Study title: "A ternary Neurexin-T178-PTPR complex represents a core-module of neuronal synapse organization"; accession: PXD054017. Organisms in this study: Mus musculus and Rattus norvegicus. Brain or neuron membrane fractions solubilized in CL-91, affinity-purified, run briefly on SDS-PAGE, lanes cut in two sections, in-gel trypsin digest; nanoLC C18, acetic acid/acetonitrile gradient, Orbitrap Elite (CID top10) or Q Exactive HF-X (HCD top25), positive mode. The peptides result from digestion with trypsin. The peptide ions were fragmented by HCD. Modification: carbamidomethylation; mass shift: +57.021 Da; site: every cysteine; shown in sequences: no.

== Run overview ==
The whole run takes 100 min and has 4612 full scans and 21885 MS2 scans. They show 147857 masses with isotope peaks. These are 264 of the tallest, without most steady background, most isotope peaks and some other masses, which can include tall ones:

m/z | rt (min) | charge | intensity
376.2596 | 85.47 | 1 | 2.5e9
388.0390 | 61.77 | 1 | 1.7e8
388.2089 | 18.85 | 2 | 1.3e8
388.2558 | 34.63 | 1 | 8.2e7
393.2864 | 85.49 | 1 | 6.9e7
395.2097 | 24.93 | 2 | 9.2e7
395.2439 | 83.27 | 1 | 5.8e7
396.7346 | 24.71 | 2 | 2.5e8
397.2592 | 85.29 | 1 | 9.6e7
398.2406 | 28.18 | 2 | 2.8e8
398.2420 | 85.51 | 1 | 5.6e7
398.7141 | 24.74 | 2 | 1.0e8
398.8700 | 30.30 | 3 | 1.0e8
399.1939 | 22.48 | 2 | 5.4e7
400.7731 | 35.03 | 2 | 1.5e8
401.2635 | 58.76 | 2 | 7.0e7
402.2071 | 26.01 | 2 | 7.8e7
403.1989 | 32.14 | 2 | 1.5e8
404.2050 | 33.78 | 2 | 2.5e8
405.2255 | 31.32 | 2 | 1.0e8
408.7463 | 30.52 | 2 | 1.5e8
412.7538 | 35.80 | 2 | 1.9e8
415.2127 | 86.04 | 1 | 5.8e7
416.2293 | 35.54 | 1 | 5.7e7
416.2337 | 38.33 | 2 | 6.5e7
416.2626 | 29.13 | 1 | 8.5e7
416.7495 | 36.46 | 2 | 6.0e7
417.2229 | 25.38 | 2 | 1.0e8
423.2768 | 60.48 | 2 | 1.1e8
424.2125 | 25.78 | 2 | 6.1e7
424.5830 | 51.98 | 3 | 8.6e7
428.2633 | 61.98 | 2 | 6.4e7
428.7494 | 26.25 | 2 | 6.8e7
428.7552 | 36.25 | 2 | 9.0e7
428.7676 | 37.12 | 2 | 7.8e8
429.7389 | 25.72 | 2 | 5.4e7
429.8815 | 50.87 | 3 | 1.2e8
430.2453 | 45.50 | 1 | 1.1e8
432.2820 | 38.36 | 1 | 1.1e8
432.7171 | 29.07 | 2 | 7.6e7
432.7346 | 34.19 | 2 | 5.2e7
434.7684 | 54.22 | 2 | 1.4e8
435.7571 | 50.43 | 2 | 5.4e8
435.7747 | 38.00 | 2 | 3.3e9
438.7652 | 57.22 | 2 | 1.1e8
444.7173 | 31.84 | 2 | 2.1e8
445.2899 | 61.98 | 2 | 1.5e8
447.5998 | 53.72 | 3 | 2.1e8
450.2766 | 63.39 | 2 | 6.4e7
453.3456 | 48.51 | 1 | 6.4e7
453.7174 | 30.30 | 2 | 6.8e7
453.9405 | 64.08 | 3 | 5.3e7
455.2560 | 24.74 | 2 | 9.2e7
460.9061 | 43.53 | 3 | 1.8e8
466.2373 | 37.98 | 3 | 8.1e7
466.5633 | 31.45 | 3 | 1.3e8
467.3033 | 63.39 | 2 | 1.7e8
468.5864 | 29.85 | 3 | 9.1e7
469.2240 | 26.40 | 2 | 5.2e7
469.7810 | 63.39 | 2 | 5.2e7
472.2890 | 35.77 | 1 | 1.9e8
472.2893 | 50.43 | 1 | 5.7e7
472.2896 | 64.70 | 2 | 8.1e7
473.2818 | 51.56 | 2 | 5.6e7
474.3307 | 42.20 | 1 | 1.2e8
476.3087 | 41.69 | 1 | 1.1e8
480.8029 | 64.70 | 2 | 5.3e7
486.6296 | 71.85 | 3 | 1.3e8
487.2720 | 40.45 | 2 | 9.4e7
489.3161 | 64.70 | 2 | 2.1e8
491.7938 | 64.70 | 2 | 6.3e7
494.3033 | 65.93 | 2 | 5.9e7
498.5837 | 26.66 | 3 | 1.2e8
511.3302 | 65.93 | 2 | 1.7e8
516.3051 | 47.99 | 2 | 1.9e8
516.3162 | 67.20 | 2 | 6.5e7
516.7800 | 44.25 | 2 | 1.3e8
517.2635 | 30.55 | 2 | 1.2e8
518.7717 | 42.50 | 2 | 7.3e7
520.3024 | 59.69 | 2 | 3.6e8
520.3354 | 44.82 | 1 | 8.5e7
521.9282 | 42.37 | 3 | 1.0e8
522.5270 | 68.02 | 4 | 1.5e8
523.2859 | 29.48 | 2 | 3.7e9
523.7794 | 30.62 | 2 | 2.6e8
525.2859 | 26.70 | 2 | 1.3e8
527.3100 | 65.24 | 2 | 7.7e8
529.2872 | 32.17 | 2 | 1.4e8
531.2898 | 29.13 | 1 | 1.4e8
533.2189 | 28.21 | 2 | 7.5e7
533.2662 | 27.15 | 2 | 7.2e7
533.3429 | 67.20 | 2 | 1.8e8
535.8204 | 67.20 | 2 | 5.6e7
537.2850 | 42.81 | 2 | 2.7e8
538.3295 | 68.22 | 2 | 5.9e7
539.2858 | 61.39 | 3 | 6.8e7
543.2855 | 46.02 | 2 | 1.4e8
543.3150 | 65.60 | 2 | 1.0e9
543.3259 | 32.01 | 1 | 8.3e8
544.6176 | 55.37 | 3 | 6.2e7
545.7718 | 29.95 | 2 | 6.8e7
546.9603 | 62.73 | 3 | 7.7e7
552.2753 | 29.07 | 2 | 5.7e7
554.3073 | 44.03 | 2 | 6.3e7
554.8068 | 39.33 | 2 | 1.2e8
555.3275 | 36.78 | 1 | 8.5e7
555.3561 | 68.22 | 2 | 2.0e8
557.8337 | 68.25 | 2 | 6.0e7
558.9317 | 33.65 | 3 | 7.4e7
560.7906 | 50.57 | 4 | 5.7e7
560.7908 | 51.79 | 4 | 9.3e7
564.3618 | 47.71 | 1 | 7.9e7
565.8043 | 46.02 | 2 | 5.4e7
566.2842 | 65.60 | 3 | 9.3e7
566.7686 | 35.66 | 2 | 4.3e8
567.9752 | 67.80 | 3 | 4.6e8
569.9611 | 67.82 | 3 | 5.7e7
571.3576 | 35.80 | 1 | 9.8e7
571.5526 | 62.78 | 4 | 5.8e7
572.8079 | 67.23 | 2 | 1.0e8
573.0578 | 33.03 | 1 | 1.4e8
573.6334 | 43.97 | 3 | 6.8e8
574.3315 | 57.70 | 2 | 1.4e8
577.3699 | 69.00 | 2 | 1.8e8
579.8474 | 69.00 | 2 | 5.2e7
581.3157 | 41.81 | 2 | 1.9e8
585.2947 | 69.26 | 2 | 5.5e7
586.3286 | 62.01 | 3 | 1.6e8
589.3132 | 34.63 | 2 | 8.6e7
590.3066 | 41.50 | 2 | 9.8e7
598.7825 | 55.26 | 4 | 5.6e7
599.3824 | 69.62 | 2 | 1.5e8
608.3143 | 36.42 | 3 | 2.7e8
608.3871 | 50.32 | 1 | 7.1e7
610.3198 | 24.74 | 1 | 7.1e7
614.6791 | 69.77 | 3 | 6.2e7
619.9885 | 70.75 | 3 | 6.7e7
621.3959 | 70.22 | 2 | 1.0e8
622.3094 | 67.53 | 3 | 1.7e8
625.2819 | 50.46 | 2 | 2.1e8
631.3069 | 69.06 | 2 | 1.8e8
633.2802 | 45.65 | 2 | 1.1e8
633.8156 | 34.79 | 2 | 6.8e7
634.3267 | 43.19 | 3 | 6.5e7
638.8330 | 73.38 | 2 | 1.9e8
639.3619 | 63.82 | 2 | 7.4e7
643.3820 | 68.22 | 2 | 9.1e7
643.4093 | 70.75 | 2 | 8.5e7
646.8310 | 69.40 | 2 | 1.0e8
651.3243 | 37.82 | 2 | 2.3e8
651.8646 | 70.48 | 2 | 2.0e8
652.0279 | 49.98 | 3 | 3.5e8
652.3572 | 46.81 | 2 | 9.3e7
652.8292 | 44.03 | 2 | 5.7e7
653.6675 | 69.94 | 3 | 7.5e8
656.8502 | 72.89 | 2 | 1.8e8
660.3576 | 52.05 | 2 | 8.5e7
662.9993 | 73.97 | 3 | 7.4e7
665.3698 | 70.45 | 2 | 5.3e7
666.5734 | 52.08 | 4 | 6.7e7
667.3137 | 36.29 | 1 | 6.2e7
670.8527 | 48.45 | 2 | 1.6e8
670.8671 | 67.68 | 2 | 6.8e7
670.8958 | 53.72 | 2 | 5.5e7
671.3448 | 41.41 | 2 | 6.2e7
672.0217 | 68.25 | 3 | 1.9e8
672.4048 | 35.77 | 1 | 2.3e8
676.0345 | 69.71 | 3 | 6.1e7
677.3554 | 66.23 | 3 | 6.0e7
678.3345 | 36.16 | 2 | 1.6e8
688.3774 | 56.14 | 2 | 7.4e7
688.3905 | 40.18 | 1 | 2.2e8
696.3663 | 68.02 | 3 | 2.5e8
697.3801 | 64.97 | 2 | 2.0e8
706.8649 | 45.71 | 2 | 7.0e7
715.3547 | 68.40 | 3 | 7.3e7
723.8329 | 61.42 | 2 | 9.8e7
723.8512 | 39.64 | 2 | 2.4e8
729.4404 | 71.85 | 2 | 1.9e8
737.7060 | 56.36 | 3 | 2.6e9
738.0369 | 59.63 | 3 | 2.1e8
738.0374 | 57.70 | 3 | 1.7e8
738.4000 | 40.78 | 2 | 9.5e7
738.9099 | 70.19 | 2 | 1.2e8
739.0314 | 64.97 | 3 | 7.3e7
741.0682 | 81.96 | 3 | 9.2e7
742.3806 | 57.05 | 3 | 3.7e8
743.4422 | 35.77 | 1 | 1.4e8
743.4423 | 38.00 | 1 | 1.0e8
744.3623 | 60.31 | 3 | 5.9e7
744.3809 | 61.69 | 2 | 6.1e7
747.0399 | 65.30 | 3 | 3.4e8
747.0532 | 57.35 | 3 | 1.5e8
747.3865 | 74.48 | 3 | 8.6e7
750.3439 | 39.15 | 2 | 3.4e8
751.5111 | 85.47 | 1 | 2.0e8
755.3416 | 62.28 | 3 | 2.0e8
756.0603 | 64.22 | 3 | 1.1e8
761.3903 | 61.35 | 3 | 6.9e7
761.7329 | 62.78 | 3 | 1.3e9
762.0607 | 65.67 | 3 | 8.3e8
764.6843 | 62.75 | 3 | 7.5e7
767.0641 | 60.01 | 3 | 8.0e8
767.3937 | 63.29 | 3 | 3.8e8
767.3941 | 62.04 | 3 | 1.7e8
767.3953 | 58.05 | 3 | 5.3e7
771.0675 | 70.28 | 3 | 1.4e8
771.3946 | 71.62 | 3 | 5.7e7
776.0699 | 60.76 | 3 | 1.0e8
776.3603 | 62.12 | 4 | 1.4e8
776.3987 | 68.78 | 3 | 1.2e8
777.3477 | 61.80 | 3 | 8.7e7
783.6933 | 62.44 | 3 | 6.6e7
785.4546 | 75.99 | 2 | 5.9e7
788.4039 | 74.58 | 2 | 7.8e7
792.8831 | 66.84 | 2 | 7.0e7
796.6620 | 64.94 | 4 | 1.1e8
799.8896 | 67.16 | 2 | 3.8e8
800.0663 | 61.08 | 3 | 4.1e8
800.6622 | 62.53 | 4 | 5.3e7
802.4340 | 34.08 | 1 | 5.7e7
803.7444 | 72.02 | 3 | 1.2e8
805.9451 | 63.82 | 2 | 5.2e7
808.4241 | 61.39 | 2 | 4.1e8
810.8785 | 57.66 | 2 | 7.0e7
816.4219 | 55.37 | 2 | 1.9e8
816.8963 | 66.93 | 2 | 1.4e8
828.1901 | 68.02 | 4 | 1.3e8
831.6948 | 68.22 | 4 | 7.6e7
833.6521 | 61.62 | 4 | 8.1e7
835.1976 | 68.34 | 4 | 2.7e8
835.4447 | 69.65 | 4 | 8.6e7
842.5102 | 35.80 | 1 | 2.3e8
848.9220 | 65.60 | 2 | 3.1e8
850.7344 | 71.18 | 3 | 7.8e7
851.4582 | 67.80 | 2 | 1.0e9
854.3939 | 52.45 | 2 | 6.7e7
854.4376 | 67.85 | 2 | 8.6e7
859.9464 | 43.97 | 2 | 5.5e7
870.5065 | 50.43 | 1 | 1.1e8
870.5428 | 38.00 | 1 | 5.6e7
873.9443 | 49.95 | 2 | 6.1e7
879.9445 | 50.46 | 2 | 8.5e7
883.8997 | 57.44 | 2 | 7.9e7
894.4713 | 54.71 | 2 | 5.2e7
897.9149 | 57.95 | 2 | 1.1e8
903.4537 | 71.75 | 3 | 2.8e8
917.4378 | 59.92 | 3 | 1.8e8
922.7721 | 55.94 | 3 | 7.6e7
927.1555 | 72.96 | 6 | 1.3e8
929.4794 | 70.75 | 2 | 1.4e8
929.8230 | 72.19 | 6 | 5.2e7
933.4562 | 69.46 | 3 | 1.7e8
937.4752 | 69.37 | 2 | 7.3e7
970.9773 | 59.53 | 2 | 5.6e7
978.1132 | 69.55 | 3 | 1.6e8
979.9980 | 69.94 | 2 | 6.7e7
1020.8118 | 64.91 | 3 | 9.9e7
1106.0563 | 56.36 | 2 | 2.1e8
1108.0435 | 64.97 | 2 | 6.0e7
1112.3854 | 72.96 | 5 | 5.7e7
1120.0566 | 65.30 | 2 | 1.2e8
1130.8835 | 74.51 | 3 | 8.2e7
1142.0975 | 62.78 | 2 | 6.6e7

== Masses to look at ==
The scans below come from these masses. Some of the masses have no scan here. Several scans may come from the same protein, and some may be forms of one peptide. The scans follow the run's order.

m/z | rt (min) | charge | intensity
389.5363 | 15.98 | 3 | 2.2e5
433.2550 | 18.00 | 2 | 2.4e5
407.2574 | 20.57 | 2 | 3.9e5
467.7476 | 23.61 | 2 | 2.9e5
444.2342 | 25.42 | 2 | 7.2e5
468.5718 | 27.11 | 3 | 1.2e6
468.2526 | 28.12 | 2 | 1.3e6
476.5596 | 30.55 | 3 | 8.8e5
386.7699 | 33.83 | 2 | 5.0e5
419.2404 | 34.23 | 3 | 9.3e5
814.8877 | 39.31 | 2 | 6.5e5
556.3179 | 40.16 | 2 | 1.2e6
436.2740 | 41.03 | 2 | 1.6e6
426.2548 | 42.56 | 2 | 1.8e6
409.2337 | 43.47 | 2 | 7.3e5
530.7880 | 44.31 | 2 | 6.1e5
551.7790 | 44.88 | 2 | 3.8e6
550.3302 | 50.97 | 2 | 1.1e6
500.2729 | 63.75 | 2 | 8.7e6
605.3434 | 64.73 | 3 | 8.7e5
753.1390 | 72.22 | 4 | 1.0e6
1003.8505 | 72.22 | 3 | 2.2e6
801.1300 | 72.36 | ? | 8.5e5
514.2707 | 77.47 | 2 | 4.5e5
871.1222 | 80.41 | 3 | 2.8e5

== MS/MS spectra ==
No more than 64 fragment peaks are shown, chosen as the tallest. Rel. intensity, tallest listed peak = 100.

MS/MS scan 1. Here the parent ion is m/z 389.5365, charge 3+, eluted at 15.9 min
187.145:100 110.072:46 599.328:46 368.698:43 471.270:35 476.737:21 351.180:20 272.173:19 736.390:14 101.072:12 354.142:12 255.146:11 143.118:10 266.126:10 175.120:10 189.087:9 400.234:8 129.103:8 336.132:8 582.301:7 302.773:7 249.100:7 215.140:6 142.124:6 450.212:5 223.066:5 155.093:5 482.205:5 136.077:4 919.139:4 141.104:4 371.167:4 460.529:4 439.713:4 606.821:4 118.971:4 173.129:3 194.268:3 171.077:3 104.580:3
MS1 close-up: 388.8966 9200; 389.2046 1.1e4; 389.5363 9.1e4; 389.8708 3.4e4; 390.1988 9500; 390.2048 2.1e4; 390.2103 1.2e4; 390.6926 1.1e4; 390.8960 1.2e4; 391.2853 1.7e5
Identified fragments:
- 175.120: y1 +R
- 272.173: y2 +P
- 400.234: y3 +Q
- 471.270: y4 +A
- 599.328: y5 +Q
- 736.390: y6 +H
- 368.698: y6^2
- 476.737: y8^2 +SE
- 215.140: b2 +TL
- 255.146: y2-NH3
- 582.301: y5-NH3
- 187.145: a2
- 266.126: int. HQ
- 336.132: int. SEH-H2O
- 354.142: int. SEH
- 482.205: int. SEHQ
- 101.072: imm(Q)
- 110.072: imm(H)
Likeliest peptide: TLSEHQAQPR (prob. 99%)
Protein: Fibrinogen C domain containing 1 (Fibcd1, D4ADA1, Rattus norvegicus)

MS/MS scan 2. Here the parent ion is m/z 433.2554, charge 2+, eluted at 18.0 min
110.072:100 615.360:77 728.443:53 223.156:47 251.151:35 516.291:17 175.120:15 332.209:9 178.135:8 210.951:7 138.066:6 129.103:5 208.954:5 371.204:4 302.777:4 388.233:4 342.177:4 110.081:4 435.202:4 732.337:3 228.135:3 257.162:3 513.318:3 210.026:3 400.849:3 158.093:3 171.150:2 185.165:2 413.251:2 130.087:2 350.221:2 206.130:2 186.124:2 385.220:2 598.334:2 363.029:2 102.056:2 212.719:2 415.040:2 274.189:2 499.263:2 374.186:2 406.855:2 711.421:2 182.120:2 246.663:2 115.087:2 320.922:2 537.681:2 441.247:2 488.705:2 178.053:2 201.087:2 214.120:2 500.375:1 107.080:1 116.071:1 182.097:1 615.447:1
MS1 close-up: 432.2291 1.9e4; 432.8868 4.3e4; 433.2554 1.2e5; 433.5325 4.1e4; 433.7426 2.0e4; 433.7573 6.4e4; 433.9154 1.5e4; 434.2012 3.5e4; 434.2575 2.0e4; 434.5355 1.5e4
Identified fragments:
- 175.120: y1 +R
- 274.189: y2 +V
- 388.233: y3 +N
- 516.291: y4 +Q
- 615.360: y5 +V
- 728.443: y6 +L
- 251.151: b2 +HL
- 350.221: b3 +V
- 158.093: y1-NH3
- 257.162: y2-NH3
- 371.204: y3-NH3
- 499.263: y4-NH3
- 598.334: y5-NH3
- 711.421: y6-NH3
- 332.209: b3-H2O
- 223.156: a2
- 186.124: int. NV-CO
- 214.120: int. NV
- 228.135: int. VQ
- 342.177: int. VQN
- 441.247: int. VQNV
- 110.072: imm(H)
Likeliest peptide: HLVQNVR (prob. 99%)
Protein: Heparan-sulfate 6-O-sulfotransferase 1 (Hs6st1, Q9QYK5, Mus musculus)

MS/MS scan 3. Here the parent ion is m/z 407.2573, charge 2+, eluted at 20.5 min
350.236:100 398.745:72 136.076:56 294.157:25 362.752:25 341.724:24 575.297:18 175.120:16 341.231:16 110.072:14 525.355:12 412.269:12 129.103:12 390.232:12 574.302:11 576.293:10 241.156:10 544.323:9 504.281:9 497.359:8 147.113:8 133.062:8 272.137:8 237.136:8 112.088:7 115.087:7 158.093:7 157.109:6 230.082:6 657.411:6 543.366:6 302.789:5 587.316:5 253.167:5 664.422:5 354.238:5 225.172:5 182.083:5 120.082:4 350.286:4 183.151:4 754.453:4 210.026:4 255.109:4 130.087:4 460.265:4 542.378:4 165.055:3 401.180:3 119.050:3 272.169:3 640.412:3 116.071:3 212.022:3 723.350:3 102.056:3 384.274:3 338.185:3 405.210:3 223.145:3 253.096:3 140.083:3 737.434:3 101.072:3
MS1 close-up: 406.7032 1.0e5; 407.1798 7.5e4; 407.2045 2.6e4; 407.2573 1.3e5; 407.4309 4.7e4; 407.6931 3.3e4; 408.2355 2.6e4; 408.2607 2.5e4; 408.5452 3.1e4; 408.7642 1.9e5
Identified fragments:
- 133.062: y1 +N
- 544.323: y5
- 657.411: y6 +L
- 341.231: b3 +RLA
- 412.269: b4 +A
- 525.355: b5 +L
- 272.137: y2-NH3
- 253.167: b2-NH3
- 384.274: a4
- 497.359: a5
- 398.745: p-NH3^2
- 112.088: imm(R-NH3)
Likeliest peptide: RLAALRN (prob. 95%)
Protein: Charged multivesicular body protein 1a (Chmp1a, Q921W0, Mus musculus)

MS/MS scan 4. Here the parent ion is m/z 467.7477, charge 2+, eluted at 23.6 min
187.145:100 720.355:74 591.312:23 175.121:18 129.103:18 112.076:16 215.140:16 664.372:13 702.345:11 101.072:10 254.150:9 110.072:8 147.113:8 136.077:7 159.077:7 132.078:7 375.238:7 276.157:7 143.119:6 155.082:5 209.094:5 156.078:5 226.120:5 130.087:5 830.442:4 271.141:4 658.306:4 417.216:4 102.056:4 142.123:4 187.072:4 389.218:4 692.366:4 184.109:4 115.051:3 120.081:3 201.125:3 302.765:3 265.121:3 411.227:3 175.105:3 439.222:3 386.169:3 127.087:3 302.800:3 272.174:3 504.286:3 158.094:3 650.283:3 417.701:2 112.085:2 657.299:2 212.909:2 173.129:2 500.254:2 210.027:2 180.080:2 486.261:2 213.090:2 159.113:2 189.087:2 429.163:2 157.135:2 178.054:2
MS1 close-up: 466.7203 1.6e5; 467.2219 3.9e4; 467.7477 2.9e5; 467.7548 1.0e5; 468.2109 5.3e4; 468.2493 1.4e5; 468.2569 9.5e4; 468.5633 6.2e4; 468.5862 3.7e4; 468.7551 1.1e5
Identified fragments:
- 175.121: y1 +R
- 375.238: y3 +TV
- 504.286: y4 +E
- 591.312: y5 +S
- 720.355: y6 +E
- 215.140: b2 +TI
- 158.094: y1-NH3
- 702.345: y6-H2O
- 187.145: a2
- 173.129: int. TV-CO
- 201.125: int. TV
- 102.056: imm(E)
Likeliest peptide: TIESETVR (prob. 95%)
Protein: Mitochondrial import inner membrane translocase subunit TIM44 (Timm44, O35094, Rattus norvegicus)

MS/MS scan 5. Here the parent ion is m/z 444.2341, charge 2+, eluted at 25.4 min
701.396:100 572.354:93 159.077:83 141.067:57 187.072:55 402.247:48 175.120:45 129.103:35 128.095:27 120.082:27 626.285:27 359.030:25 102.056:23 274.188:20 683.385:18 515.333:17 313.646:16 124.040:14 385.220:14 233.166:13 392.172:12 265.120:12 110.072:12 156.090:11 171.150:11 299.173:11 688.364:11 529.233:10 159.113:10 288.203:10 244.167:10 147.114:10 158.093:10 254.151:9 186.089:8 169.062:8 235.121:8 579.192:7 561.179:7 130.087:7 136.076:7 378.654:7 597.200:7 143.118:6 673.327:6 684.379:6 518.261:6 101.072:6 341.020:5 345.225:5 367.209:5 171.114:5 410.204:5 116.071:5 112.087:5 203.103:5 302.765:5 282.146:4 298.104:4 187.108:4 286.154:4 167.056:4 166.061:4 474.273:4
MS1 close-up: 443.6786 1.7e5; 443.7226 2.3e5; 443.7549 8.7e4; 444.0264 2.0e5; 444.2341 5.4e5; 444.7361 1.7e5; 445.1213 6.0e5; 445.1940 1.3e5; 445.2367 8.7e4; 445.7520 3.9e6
Identified fragments:
- 175.120: y1 +R
- 274.188: y2 +V
- 402.247: y3 +Q
- 515.333: y4 +I
- 572.354: y5 +G
- 701.396: y6 +E
- 187.072: b2 +GE
- 158.093: y1-NH3
- 385.220: y3-NH3
- 683.385: y6-H2O
- 169.062: b2-H2O
- 298.104: b3-H2O
- 159.077: a2
- 143.118: int. GI-CO
- 171.114: int. GI
- 299.173: int. GIQ
- 101.072: imm(Q)
- 102.056: imm(E)
- 112.087: imm(R-NH3)
Likeliest peptide: GEEGIQVR (prob. 99%)
Protein: Thrombospondin type-1 domain-containing protein 7A (Thsd7a, F1MA97, Rattus norvegicus)

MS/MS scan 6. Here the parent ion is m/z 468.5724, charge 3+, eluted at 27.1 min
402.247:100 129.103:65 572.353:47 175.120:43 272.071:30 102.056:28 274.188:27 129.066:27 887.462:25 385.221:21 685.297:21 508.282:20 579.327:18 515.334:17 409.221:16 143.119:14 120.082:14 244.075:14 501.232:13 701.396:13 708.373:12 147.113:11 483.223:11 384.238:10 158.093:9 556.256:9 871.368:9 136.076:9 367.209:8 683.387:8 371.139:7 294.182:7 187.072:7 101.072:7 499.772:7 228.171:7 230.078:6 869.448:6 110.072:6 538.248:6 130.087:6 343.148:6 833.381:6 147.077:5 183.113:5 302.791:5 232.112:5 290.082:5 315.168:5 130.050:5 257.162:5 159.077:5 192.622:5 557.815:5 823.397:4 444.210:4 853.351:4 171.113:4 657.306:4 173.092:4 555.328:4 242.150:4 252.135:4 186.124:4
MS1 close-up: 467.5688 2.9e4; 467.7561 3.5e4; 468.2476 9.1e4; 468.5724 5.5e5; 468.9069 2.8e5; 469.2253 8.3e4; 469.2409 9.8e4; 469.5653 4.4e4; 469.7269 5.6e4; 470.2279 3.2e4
Relative to scan 5, this peptide measures about 516.24 Da heavier. Recurring here: that scan's y1, y2, y3, y4, y5 and y6.
Identified fragments:
- 175.120: y1 +R
- 274.188: y2 +V
- 402.247: y3 +Q
- 515.334: y4 +I
- 572.353: y5 +G
- 701.396: y6 +E
- 887.462: y8 +GE
- 508.282: y9^2 +K
- 557.815: y10^2 +V
- 290.082: b2 +EC
- 158.093: y1-NH3
- 257.162: y2-NH3
- 384.238: y3-H2O
- 385.221: y3-NH3
- 555.328: y5-NH3
- 683.387: y6-H2O
- 869.448: y8-H2O
- 499.772: y9-NH3^2
- 272.071: b2-H2O
- 371.139: b3-H2O
- 556.256: b5-H2O
- 685.297: b6-H2O
- 871.368: b8-H2O
- 102.056: a1
- 143.119: int. GI-CO
- 159.077: int. GE-CO
- 171.113: int. GI
- 186.124: int. KG
- 187.072: int. GE
- 228.171: int. VK
- 242.150: int. IQ
- 315.168: int. KGE
- 444.210: int. KGEE
- 101.072: imm(Q)
Likeliest peptide: ECVKGEEGIQVR (prob. 99%)
Protein: Thrombospondin type-1 domain-containing protein 7A (Thsd7a, F1MA97, Rattus norvegicus)

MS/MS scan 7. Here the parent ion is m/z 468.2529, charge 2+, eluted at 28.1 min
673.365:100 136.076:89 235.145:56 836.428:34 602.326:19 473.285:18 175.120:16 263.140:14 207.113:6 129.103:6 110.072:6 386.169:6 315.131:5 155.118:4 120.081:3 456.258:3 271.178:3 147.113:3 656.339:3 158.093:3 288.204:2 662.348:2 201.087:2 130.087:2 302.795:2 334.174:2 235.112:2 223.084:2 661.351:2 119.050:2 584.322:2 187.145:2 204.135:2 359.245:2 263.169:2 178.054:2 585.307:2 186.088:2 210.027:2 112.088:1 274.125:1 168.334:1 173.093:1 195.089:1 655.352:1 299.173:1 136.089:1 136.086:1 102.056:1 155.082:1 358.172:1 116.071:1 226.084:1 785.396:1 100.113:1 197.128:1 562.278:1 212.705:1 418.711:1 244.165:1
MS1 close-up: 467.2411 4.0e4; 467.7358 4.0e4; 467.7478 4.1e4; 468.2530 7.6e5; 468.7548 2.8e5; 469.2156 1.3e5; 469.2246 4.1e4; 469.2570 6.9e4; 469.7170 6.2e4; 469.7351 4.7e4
Identified fragments:
- 175.120: y1 +R
- 288.204: y2 +I
- 359.245: y3 +A
- 473.285: y4 +N
- 602.326: y5 +E
- 673.365: y6 +A
- 836.428: y7 +Y
- 263.140: b2 +VY
- 334.174: b3 +A
- 158.093: y1-NH3
- 271.178: y2-NH3
- 456.258: y4-NH3
- 584.322: y5-H2O
- 585.307: y5-NH3
- 655.352: y6-H2O
- 656.339: y6-NH3
- 235.145: a2
- 173.093: int. AE-CO
- 186.088: int. NA
- 201.087: int. AE
- 299.173: int. NAI
- 315.131: int. AEN
- 386.169: int. AENA
- 102.056: imm(E)
- 112.088: imm(R-NH3)
- 136.076: imm(Y)
Likeliest peptide: VYAENAIR (prob. 99%)
Protein: Charged multivesicular body protein 1a (Chmp1a, Q921W0, Mus musculus)

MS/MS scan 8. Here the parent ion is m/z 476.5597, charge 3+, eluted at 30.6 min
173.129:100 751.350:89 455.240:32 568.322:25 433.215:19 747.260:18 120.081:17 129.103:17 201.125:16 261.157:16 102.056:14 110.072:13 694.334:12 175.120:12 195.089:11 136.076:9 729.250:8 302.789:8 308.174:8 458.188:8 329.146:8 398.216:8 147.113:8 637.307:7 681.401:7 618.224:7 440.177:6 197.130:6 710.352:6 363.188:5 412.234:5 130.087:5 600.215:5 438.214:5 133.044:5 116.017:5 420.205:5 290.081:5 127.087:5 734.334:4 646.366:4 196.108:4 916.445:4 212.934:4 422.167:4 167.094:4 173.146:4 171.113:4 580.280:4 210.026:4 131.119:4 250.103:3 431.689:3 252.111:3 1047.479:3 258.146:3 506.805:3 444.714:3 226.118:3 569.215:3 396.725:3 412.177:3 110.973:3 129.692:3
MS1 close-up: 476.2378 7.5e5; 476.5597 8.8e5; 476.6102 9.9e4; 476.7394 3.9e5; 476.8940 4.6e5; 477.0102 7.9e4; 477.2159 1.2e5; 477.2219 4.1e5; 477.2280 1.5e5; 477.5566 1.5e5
Identified fragments:
- 147.113: y1 +K
- 261.157: y2 +N
- 398.216: y3 +H
- 455.240: y4 +G
- 568.322: y5 +L
- 681.401: y6 +L
- 329.146: b3 +(+27.99)-KGD
- 458.188: b4 +E
- 618.224: b5 +C
- 747.260: b6 +E
- 130.087: y1-NH3
- 438.214: y4-NH3
- 396.725: y7-H2O^2
- 196.108: b2-H2O
- 440.177: b4-H2O
- 600.215: b5-H2O
- 729.250: b6-H2O
- 422.167: b7-NH3^2
- 129.103: a1
- 308.174: int. LGH
- 102.056: imm(E)
- 110.072: imm(H)
- 133.044: imm(C(cam))
Likeliest peptide: (+27.99)-KGDECELLGHNK (prob. 85%) / something unlisted (prob. 15%)
Protein: Elongation factor Tu, mitochondrial (Tufm, P85834, Rattus norvegicus)

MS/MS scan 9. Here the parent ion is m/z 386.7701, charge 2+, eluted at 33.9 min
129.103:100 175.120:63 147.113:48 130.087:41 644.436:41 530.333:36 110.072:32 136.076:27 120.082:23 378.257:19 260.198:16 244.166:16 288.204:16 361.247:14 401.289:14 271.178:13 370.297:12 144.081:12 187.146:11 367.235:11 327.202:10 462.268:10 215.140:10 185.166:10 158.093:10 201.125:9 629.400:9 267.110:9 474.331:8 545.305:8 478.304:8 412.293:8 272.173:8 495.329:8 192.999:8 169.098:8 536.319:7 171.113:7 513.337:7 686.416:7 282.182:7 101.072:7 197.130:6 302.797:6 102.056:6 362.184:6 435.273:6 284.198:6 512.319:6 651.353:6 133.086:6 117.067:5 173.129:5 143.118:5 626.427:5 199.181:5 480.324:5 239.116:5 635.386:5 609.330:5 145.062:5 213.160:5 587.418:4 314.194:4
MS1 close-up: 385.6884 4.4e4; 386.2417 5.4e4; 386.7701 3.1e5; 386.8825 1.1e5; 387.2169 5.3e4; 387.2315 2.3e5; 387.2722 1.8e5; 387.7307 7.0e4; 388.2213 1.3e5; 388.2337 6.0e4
Identified fragments:
- 147.113: y1 +K
- 260.198: y2 +L
- 474.331: y4 +TL
- 171.113: b2 +GL
- 513.337: b5 +KTL
- 626.427: b6 +L
- 129.103: y1-H2O
- 130.087: y1-NH3
- 282.182: b3-NH3
- 495.329: b5-H2O
- 143.118: a2
- 378.257: p-NH3^2
Likeliest peptide: GLKTLLK (prob. 55%) / something unlisted (prob. 45%)

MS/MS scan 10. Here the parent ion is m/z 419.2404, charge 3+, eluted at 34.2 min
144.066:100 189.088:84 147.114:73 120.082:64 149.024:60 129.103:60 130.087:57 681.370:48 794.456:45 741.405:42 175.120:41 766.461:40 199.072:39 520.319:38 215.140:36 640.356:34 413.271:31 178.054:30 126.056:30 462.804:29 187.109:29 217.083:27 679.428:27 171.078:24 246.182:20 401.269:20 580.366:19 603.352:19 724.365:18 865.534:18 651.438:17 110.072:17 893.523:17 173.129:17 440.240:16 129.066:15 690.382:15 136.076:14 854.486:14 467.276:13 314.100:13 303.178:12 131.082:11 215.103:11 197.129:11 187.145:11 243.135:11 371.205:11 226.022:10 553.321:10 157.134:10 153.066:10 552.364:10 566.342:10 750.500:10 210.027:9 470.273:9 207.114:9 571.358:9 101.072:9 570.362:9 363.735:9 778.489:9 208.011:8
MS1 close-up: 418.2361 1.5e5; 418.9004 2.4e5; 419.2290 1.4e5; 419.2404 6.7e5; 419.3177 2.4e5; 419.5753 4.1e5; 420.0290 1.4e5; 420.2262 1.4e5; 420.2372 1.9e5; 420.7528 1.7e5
Identified fragments:
- 147.114: y1 +K
- 246.182: y2 +V
- 570.362: y5 +PNI
- 363.735: y6^2 +R
- 413.271: y7^2 +V
- 462.804: y8^2 +V
- 520.319: y9^2 +D
- 217.083: b2 +DT
- 129.103: y1-H2O
- 130.087: y1-NH3
- 199.072: b2-H2O
- 314.100: b3-H2O
- 189.088: a2
- 467.276: int. VRPN
- 470.273: int. DVVR
Likeliest peptide: DTDVVRPNIVK (prob. 99%)
Protein: Small ribosomal subunit protein bS6m (Mrps6, F1M6D0, Rattus norvegicus)
Further peaks fit a co-eluting peptide: IESALTSLHQR (3+, m/z 418.90): y1 175.120, b2 243.135, y2 303.178, y3 440.240, y4 553.321, y5 640.356, y6 741.405, y7 854.486

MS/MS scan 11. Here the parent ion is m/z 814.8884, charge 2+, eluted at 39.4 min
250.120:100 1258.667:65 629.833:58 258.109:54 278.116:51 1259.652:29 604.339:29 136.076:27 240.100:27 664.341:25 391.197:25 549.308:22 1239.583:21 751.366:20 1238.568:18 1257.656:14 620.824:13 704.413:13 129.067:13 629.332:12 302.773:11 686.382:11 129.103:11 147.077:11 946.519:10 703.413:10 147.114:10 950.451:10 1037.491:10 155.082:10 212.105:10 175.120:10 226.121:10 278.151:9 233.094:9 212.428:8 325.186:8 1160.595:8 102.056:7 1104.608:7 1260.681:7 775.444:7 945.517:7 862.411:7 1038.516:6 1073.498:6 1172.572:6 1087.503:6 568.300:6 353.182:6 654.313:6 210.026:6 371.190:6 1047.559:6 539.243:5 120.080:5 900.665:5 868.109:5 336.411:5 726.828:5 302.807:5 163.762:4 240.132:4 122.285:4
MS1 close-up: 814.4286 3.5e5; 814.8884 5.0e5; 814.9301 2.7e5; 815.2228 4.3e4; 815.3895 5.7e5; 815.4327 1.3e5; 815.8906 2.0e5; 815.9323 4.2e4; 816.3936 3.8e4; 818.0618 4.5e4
Identified fragments:
- 147.114: y1 +K
- 278.151: y2 +M
- 549.308: y5 +GTL
- 664.341: y6 +N(+0.98)
- 751.366: y7 +S
- 950.451: y9 +AQ
- 1037.491: y10 +S
- 1238.568: y12 +SN
- 278.116: b2 +NY
- 391.197: b3 +I
- 129.103: y1-H2O
- 862.411: y8-NH3
- 250.120: a2
- 136.076: imm(Y)
Likeliest peptide: NYISNSAQSN(+0.98)GTLMK (prob. 99%)
Protein: Neurexin-3 (Nrxn3, Q6P9K9, Mus musculus)

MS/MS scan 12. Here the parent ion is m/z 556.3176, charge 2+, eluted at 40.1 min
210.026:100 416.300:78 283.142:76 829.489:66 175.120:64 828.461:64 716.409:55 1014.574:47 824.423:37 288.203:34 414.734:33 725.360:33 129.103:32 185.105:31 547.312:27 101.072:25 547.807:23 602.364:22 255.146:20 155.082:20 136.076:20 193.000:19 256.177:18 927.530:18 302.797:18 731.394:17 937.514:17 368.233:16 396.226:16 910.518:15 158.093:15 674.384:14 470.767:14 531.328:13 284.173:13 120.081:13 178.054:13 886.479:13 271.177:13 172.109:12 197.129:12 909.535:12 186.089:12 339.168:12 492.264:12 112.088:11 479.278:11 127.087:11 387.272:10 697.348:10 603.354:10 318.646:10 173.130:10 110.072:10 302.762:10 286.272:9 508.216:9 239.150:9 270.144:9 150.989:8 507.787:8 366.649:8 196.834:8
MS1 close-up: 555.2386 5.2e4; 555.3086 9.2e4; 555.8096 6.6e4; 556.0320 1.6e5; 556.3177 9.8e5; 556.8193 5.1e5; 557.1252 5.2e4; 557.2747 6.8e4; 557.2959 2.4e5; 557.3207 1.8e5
Identified fragments:
- 175.120: y1 +R
- 288.203: y2 +I
- 387.272: y3 +V
- 603.354: y5 +SE
- 674.384: y6 +A
- 828.461: y8 +PG
- 414.734: y8^2
- 927.530: y9 +V
- 185.105: b1 +(+27.99)-R
- 284.173: b2 +V
- 255.146: b5^2 +PGA
- 725.360: b7 +SE
- 824.423: b8 +V
- 937.514: b9 +I
- 158.093: y1-NH3
- 271.177: y2-NH3
- 256.177: a2
- 547.312: p-H2O^2
- 547.807: p-NH3^2
- 112.088: imm(R-NH3)
Likeliest peptide: (+27.99)-RVPGASEVIR (prob. 90%)
Protein: Neurexin-3 (Nrxn3, Q6P9K9, Mus musculus)

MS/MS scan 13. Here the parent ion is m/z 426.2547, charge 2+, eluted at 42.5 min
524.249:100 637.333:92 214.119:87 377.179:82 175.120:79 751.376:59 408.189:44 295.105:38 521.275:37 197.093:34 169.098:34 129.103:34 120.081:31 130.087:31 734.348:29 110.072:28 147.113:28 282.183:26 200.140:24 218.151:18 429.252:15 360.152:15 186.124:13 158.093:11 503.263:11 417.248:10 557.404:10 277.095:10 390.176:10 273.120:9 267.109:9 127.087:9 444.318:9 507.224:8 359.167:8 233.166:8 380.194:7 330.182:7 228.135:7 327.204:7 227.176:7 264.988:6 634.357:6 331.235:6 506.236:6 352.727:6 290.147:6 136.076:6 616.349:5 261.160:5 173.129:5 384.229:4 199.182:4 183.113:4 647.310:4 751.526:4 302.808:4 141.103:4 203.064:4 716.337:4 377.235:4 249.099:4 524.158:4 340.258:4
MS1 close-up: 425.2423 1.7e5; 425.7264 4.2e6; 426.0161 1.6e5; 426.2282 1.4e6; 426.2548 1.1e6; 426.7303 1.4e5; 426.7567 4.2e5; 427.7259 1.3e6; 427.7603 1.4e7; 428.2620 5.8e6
Identified fragments:
- 147.113: y1 +K
- 218.151: y2 +A
- 331.235: y3 +L
- 444.318: y4 +L
- 557.404: y5 +L
- 295.105: b2 +(+27.99)-EH
- 408.189: b3 +L
- 521.275: b4 +L
- 634.357: b5 +L
- 129.103: y1-H2O
- 130.087: y1-NH3
- 200.140: y2-H2O
- 277.095: b2-H2O
- 390.176: b3-H2O
- 503.263: b4-H2O
- 616.349: b5-H2O
- 267.109: a2
- 380.194: a3
- 417.248: p-H2O^2
- 340.258: int. LLL
- 110.072: imm(H)
Likeliest peptide: (+27.99)-EHLLLAK (prob. 70%) / something unlisted (prob. 30%)
Protein: Elongation factor Tu, mitochondrial (Tufm, P85834, Rattus norvegicus), if the peptide is right

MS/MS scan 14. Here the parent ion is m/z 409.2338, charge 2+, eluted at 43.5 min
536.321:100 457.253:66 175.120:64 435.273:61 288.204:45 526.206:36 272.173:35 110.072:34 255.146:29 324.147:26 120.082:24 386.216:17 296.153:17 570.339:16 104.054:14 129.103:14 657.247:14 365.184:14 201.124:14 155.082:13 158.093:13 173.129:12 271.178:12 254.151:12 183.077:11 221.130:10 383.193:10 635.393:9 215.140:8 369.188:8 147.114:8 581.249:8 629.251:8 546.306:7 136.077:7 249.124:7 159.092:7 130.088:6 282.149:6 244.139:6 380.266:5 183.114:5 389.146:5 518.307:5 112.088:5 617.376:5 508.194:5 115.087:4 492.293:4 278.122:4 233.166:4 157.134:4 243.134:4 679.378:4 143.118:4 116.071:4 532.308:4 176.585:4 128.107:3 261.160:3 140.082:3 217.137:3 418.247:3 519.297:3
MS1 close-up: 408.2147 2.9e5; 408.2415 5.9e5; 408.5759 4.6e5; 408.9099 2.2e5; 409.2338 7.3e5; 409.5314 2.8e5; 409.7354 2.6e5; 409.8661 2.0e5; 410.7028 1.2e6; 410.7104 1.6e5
Identified fragments:
- 175.120: y1 +R
- 288.204: y2 +L
- 435.273: y3 +F
- 536.321: y4 +T
- 635.393: y5 +V
- 183.077: b2 +(-18.01)-EA
- 282.149: b3 +V
- 383.193: b4 +T
- 158.093: y1-NH3
- 271.178: y2-NH3
- 418.247: y3-NH3
- 518.307: y4-H2O
- 519.297: y4-NH3
- 617.376: y5-H2O
- 365.184: b4-H2O
- 155.082: a2
- 254.151: a3
- 173.129: int. VT-CO
- 183.114: int. VT-H2O
- 201.124: int. VT
- 221.130: int. TF-CO
- 233.166: int. FL-CO
- 249.124: int. TF
- 261.160: int. FL
- 112.088: imm(R-NH3)
- 120.082: imm(F)
Likeliest peptide: (-18.01)-EAVTFLR (prob. 75%) / something unlisted (prob. 25%)
Protein: Dihydrolipoyllysine-residue succinyltransferase component of 2-oxoglutarate dehydrogenase complex, mitochondrial (Dlst, Q9D2G2, Mus musculus), if the peptide is right

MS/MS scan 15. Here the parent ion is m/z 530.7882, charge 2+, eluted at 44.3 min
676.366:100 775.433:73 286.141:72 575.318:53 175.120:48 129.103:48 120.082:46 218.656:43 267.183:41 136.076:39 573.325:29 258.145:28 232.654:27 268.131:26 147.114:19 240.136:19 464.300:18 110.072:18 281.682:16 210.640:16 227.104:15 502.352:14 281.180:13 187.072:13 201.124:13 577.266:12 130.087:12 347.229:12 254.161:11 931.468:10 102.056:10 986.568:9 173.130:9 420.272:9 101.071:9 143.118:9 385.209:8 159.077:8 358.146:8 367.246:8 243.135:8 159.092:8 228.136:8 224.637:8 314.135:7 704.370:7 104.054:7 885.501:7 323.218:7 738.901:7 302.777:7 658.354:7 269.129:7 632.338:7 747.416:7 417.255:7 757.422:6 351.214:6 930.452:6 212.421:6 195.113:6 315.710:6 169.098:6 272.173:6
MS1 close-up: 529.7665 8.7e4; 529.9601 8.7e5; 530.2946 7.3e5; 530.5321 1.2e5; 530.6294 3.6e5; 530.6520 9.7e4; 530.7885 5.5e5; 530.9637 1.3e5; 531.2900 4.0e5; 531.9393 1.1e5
Identified fragments:
- 175.120: y1 +R
- 575.318: y5
- 676.366: y6 +T
- 775.433: y7 +V
- 187.072: b2 +(+27.99)-GT
- 286.141: b3 +V
- 385.209: b4 +V
- 757.422: b8
- 658.354: y6-H2O
- 268.131: b3-H2O
- 159.077: a2
- 258.145: a3
- 102.056: imm(E)
Likeliest peptide: (+27.99)-GTVVTGTLER (prob. 75%) / GT(+27.99)VVTGTLER (prob. 10%) / something unlisted (prob. 15%)
Protein: Elongation factor Tu, mitochondrial (Tufm, P85834, Rattus norvegicus)

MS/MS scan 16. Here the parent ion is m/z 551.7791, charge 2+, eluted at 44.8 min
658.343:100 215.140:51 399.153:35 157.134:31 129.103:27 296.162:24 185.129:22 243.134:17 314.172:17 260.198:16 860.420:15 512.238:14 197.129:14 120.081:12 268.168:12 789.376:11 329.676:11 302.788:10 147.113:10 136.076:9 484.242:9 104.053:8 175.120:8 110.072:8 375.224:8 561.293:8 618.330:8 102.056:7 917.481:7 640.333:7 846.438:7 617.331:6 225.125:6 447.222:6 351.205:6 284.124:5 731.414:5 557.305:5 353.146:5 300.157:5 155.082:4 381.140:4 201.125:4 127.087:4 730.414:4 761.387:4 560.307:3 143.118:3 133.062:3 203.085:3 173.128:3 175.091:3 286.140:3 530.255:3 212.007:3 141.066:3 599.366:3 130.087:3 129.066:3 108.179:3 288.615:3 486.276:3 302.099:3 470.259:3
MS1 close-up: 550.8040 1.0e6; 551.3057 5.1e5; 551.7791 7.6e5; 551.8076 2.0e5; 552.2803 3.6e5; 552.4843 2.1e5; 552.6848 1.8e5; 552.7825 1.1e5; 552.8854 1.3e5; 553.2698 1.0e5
Identified fragments:
- 147.113: y1 +K
- 260.198: y2 +L
- 375.224: y3 +D
- 561.293: y5 +GE
- 658.343: y6 +P
- 329.676: y6^2
- 789.376: y7 +M
- 860.420: y8 +A
- 243.134: b2 +EL
- 314.172: b3 +A
- 129.103: y1-H2O
- 130.087: y1-NH3
- 640.333: y6-H2O
- 225.125: b2-H2O
- 296.162: b3-H2O
- 102.056: a1
- 215.140: a2
- 127.087: int. PG-CO
- 155.082: int. PG
- 157.134: int. LA-CO
- 175.091: int. AM-CO
- 185.129: int. LA
- 203.085: int. AM
- 284.124: int. PGE
- 302.099: int. GED
- 399.153: int. PGED
- 512.238: int. PGEDL
- 104.053: imm(M)
Likeliest peptide: ELAMPGEDLK (prob. 99%)
Protein: Elongation factor Tu, mitochondrial (Tufm, P85834, Rattus norvegicus)

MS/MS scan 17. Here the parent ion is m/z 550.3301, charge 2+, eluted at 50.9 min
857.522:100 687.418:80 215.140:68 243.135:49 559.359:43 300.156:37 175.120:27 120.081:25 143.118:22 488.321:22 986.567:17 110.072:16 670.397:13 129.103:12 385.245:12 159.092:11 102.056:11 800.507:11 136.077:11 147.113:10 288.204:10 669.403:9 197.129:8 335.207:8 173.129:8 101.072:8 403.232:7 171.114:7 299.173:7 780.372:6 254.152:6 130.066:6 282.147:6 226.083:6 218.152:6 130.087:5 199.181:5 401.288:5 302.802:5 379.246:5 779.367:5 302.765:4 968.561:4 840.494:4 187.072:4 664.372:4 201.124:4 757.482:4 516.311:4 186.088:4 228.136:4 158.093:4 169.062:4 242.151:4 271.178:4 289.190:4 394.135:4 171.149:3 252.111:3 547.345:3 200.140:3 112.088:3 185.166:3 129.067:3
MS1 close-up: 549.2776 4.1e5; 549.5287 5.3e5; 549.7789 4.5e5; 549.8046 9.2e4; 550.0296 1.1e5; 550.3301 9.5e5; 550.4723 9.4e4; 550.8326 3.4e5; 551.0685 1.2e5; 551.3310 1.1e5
Identified fragments:
- 175.120: y1 +R
- 288.204: y2 +L
- 401.288: y3 +I
- 488.321: y4 +S
- 559.359: y5 +A
- 687.418: y6 +Q
- 800.507: y7 +I
- 857.522: y8 +G
- 986.567: y9 +E
- 243.135: b2 +LE
- 300.156: b3 +G
- 158.093: y1-NH3
- 271.178: y2-NH3
- 669.403: y6-H2O
- 670.397: y6-NH3
- 335.207: y6-H2O^2
- 840.494: y8-NH3
- 968.561: y9-H2O
- 282.147: b3-H2O
- 215.140: a2
- 143.118: int. GI-CO
- 169.062: int. EG-H2O
- 171.114: int. GI
- 173.129: int. SI-CO
- 187.072: int. EG
- 201.124: int. SI
- 242.151: int. IQ
- 299.173: int. GIQ
- 385.245: int. ASIL
- 101.072: imm(Q)
- 102.056: imm(E)
- 112.088: imm(R-NH3)
Likeliest peptide: LEGIQASILR (prob. 99%)
Protein: Fibrinogen C domain containing 1 (Fibcd1, D4ADA1, Rattus norvegicus)

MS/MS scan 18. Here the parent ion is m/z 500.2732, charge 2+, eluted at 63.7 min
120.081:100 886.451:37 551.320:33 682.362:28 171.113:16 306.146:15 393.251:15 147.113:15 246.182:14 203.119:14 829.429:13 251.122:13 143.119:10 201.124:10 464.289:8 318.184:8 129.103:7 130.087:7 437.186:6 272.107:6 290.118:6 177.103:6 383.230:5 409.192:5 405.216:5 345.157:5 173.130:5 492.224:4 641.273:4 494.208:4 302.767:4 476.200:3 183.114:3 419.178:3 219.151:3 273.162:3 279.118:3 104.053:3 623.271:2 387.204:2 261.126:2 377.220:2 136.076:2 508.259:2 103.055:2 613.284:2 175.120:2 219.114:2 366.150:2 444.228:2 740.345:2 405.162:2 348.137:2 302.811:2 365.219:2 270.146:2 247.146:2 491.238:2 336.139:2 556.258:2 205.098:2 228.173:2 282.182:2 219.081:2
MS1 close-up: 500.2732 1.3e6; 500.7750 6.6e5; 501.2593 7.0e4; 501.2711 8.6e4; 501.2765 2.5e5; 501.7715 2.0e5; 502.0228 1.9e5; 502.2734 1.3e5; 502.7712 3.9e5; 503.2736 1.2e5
Identified fragments:
- 147.113: y1 +K
- 246.182: y2 +V
- 393.251: y3 +F
- 464.289: y4 +A
- 551.320: y5 +S
- 682.362: y6 +M
- 829.429: y7 +F
- 886.451: y8 +G
- 171.113: b2 +LG
- 318.184: b3 +F
- 129.103: y1-H2O
- 130.087: y1-NH3
- 228.173: y2-H2O
- 143.119: a2
- 177.103: int. GF-CO
- 205.098: int. GF
- 219.081: int. MS
- 219.114: int. AF
- 219.151: int. FV-CO
- 247.146: int. FV
- 251.122: int. FM-CO
- 272.107: int. MSA-H2O
- 279.118: int. FM
- 290.118: int. MSA
- 306.146: int. SAF
- 336.139: int. GFM
- 348.137: int. FMS-H2O
- 366.150: int. FMS
- 405.216: int. SAFV
- 437.186: int. FMSA
- 104.053: imm(M)
- 120.081: imm(F)
Likeliest peptide: LGFMSAFVK (prob. 99%)
Protein: Dihydrolipoyllysine-residue succinyltransferase component of 2-oxoglutarate dehydrogenase complex, mitochondrial (Dlst, Q9D2G2, Mus musculus)

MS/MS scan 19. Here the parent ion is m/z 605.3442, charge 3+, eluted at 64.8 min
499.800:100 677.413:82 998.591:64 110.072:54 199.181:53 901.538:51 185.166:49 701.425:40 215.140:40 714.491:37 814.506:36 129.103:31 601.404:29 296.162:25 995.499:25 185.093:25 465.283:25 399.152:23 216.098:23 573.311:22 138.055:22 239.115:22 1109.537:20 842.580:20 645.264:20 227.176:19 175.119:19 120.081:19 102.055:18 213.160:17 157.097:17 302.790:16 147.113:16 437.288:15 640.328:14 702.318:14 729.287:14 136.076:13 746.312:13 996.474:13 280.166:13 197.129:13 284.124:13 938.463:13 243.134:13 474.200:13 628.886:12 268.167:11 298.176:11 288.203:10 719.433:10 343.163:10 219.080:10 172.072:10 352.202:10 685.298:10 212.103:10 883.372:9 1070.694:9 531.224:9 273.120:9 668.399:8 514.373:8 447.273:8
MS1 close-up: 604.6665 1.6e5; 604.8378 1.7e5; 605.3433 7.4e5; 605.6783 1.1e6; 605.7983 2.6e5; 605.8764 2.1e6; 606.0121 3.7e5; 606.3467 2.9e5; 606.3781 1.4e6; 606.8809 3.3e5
Identified fragments:
- 175.119: y1 +R
- 288.203: y2 +L
- 514.373: y4 +LI
- 601.404: y5 +S
- 714.491: y6 +L
- 842.580: y7 +K
- 1070.694: y9 +DL
- 628.886: y11^2 +GE
- 677.413: y12^2 +P
- 243.134: b2 +EL
- 668.399: y12-H2O^2
- 296.162: b3-H2O
- 102.055: a1
- 215.140: a2
- 284.124: int. PGE
- 399.152: int. PGED
- 640.328: int. PGEDLK
Likeliest peptide: ELAM(+15.99)PGEDLKLSLILR (prob. 99%)
Protein: Elongation factor Tu, mitochondrial (Tufm, P85834, Rattus norvegicus)
Further peaks fit a co-eluting peptide: VLPSIVNEVLK (2+, m/z 605.88): y1 147.113, b2 213.160, y6 701.425, y7 814.506, y8 901.538, y9 998.591

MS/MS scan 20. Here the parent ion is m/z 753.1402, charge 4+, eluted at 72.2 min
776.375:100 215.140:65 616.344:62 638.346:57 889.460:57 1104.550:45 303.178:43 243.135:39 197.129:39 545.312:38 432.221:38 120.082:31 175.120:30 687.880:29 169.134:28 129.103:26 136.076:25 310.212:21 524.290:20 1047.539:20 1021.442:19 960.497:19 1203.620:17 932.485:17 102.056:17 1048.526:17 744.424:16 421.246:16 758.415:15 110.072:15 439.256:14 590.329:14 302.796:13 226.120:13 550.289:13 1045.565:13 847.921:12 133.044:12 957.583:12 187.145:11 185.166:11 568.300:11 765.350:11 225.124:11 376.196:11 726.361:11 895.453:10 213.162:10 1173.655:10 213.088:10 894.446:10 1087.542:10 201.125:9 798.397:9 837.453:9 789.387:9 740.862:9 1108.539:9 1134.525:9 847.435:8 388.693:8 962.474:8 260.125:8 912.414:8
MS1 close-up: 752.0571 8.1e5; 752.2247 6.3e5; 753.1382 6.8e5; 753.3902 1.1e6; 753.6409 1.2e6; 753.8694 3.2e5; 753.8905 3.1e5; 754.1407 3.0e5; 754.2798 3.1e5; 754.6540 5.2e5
Identified fragments:
- 175.120: y1 +R
- 303.178: y2 +Q
- 432.221: y3 +E
- 545.312: y4 +L
- 616.344: y5 +A
- 776.375: y6 +C
- 388.693: y6^2
- 889.460: y7 +L
- 960.497: y8 +A
- 1047.539: y9 +S
- 1104.550: y10 +G
- 1203.620: y11 +V
- 243.135: b2 +EL
- 225.124: b2-H2O
- 439.256: b4-H2O
- 568.300: b5-H2O
- 895.453: b16-NH3^2
- 102.056: a1
- 215.140: a2
- 169.134: int. PV-CO
- 185.166: int. VI-CO
- 197.129: int. PV
- 213.162: int. VI
- 310.212: int. PVI
- 120.082: imm(F)
- 133.044: imm(C(cam))
- 136.076: imm(Y)
Likeliest peptide: ELLTEFGYKGEETPVIVGSALCALEQR (prob. 99%)
Protein: Elongation factor Tu, mitochondrial (Tufm, P85834, Rattus norvegicus)

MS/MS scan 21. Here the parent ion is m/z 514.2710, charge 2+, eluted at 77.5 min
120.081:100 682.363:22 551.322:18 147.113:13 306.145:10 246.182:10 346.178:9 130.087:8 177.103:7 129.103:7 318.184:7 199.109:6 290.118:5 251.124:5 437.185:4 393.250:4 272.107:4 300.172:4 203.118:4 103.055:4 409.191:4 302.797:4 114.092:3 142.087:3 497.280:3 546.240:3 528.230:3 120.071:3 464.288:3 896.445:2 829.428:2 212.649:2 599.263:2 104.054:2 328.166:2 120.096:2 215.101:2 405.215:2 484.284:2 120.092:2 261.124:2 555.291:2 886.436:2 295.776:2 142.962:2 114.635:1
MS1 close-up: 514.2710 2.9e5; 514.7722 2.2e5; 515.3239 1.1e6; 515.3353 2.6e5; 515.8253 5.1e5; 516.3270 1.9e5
Compared with scan 18, this peptide measures about 28.00 Da heavier. Recurring here: scan 18's y1, y2, y3, y4, y5, y6 and y7. Shifted by that mass: that scan's b2 to 199.109, b3 to 346.178.
Identified fragments:
- 147.113: y1 +K
- 246.182: y2 +V
- 393.250: y3 +F
- 464.288: y4 +A
- 551.322: y5 +S
- 682.363: y6 +M
- 829.428: y7 +F
- 142.087: b1 +(+27.99)-L
- 199.109: b2 +G
- 346.178: b3 +F
- 129.103: y1-H2O
- 130.087: y1-NH3
- 328.166: b3-H2O
- 546.240: b5-H2O
- 114.092: a1
- 318.184: a3
- 272.107: int. MSA-H2O
- 290.118: int. MSA
- 306.145: int. SAF
- 405.215: int. SAFV
- 437.185: int. FMSA
- 104.054: imm(M)
- 120.081: imm(F)
Likeliest peptide: (+27.99)-LGFMSAFVK (prob. 85%) / something unlisted (prob. 15%)
Protein: Dihydrolipoyllysine-residue succinyltransferase component of 2-oxoglutarate dehydrogenase complex, mitochondrial (Dlst, Q9D2G2, Mus musculus)

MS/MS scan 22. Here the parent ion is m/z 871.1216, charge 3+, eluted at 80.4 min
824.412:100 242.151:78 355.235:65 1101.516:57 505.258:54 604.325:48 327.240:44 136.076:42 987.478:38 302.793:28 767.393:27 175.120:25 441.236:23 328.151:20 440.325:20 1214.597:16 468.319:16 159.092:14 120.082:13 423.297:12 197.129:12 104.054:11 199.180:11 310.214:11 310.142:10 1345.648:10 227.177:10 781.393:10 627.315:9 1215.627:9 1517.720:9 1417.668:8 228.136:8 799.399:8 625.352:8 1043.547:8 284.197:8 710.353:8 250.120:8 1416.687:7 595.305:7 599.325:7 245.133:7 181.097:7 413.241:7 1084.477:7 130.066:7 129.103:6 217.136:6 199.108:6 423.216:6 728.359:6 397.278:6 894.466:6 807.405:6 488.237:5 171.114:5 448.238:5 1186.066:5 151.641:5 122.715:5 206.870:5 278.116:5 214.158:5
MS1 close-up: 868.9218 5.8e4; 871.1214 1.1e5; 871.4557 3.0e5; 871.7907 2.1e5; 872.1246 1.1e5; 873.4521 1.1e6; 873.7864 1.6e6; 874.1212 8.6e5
Identified fragments:
- 175.120: y1 +R
- 448.238: y3 +CI
- 505.258: y4 +G
- 604.325: y5 +V
- 767.393: y6 +Y
- 824.412: y7 +G
- 987.478: y8 +Y
- 1101.516: y9 +N
- 1214.597: y10 +L
- 1345.648: y11 +M
- 1416.687: y12 +A
- 1517.720: y13 +T
- 242.151: b3 +AGL
- 355.235: b4 +I
- 468.319: b5 +L
- 488.237: y4-NH3
- 1084.477: y9-NH3
- 214.158: a3
- 327.240: a4
- 440.325: a5
- 171.114: int. GL
- 181.097: int. PT-H2O
- 199.108: int. PT
- 199.180: int. LI-CO
- 217.136: int. ML-CO
- 227.177: int. LI
- 228.136: int. LN
- 245.133: int. ML
- 250.120: int. NY-CO
- 278.116: int. NY
- 284.197: int. GLI
- 310.142: int. PTE-H2O
- 328.151: int. PTE
- 441.236: int. LPTE
- 627.315: int. PTELW
- 104.054: imm(M)
- 136.076: imm(Y)
- 159.092: imm(W)
Likeliest peptide: AGLILPTELWTAMLNYGYVGCIR (prob. 99%)
Protein: Neurexin-3 (Nrxn3, Q6P9K9, Mus musculus)

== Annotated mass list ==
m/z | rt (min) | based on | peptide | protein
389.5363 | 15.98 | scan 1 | TLSEHQAQPR | Fibcd1
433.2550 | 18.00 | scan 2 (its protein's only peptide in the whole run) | HLVQNVR | Hs6st1 (rests on one peptide)
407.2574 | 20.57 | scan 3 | RLAALRN | Chmp1a
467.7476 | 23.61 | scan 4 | TIESETVR | Timm44
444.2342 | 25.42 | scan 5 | GEEGIQVR | Thsd7a
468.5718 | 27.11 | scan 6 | ECVKGEEGIQVR | Thsd7a
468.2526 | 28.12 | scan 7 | VYAENAIR | Chmp1a
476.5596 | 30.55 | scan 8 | (+27.99)-KGDECELLGHNK | Tufm
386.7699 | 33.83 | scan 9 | GLKTLLK (uncertain) | -
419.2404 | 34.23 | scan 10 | DTDVVRPNIVK | Mrps6
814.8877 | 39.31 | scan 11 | NYISNSAQSN(+0.98)GTLMK | Nrxn3
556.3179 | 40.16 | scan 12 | (+27.99)-RVPGASEVIR | Nrxn3
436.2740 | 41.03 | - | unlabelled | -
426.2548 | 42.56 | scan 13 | (+27.99)-EHLLLAK (uncertain) | Tufm, if the peptide is right
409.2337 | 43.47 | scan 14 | (-18.01)-EAVTFLR (uncertain) | Dlst, if the peptide is right
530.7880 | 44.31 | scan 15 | (+27.99)-GTVVTGTLER (site uncertain) | Tufm
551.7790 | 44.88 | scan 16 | ELAMPGEDLK | Tufm
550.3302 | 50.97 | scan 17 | LEGIQASILR | Fibcd1
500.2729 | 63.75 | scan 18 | LGFMSAFVK | Dlst
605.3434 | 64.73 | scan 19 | ELAM(+15.99)PGEDLKLSLILR | Tufm
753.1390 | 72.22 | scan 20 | ELLTEFGYKGEETPVIVGSALCALEQR | Tufm
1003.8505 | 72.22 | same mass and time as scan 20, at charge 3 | ELLTEFGYKGEETPVIVGSALCALEQR | Tufm
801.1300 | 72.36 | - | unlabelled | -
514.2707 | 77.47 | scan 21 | (+27.99)-LGFMSAFVK | Dlst
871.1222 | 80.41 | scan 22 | AGLILPTELWTAMLNYGYVGCIR | Nrxn3

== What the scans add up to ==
- Scans 1 and 17: 2 peptides of Fibrinogen C domain containing 1 (Fibcd1, D4ADA1, Rattus norvegicus). These scans cover residues 108-127 of its 459 residues.
- Scans 3 and 7: 2 peptides of Charged multivesicular body protein 1a (Chmp1a, Q921W0, Mus musculus). These scans cover residues 47-54 and 190-196 of its 196 residues.
- Scans 5 and 6: 2 peptides of Thrombospondin type-1 domain-containing protein 7A (Thsd7a, F1MA97, Rattus norvegicus). These scans cover residues 134-145 of its 1645 residues.
- Scans 8, 15, 16, 19 and 20: 5 peptides of Elongation factor Tu, mitochondrial (Tufm, P85834, Rattus norvegicus). These scans cover residues 201-227, 272-281, 286-297 and 396-411 of its 452 residues. Scan 13 may belong here too.
- Scans 11, 12 and 22: 3 peptides of Neurexin-3 (Nrxn3, Q6P9K9, Mus musculus). These scans cover residues 590-612, 1481-1490 and 1535-1549 of its 1571 residues.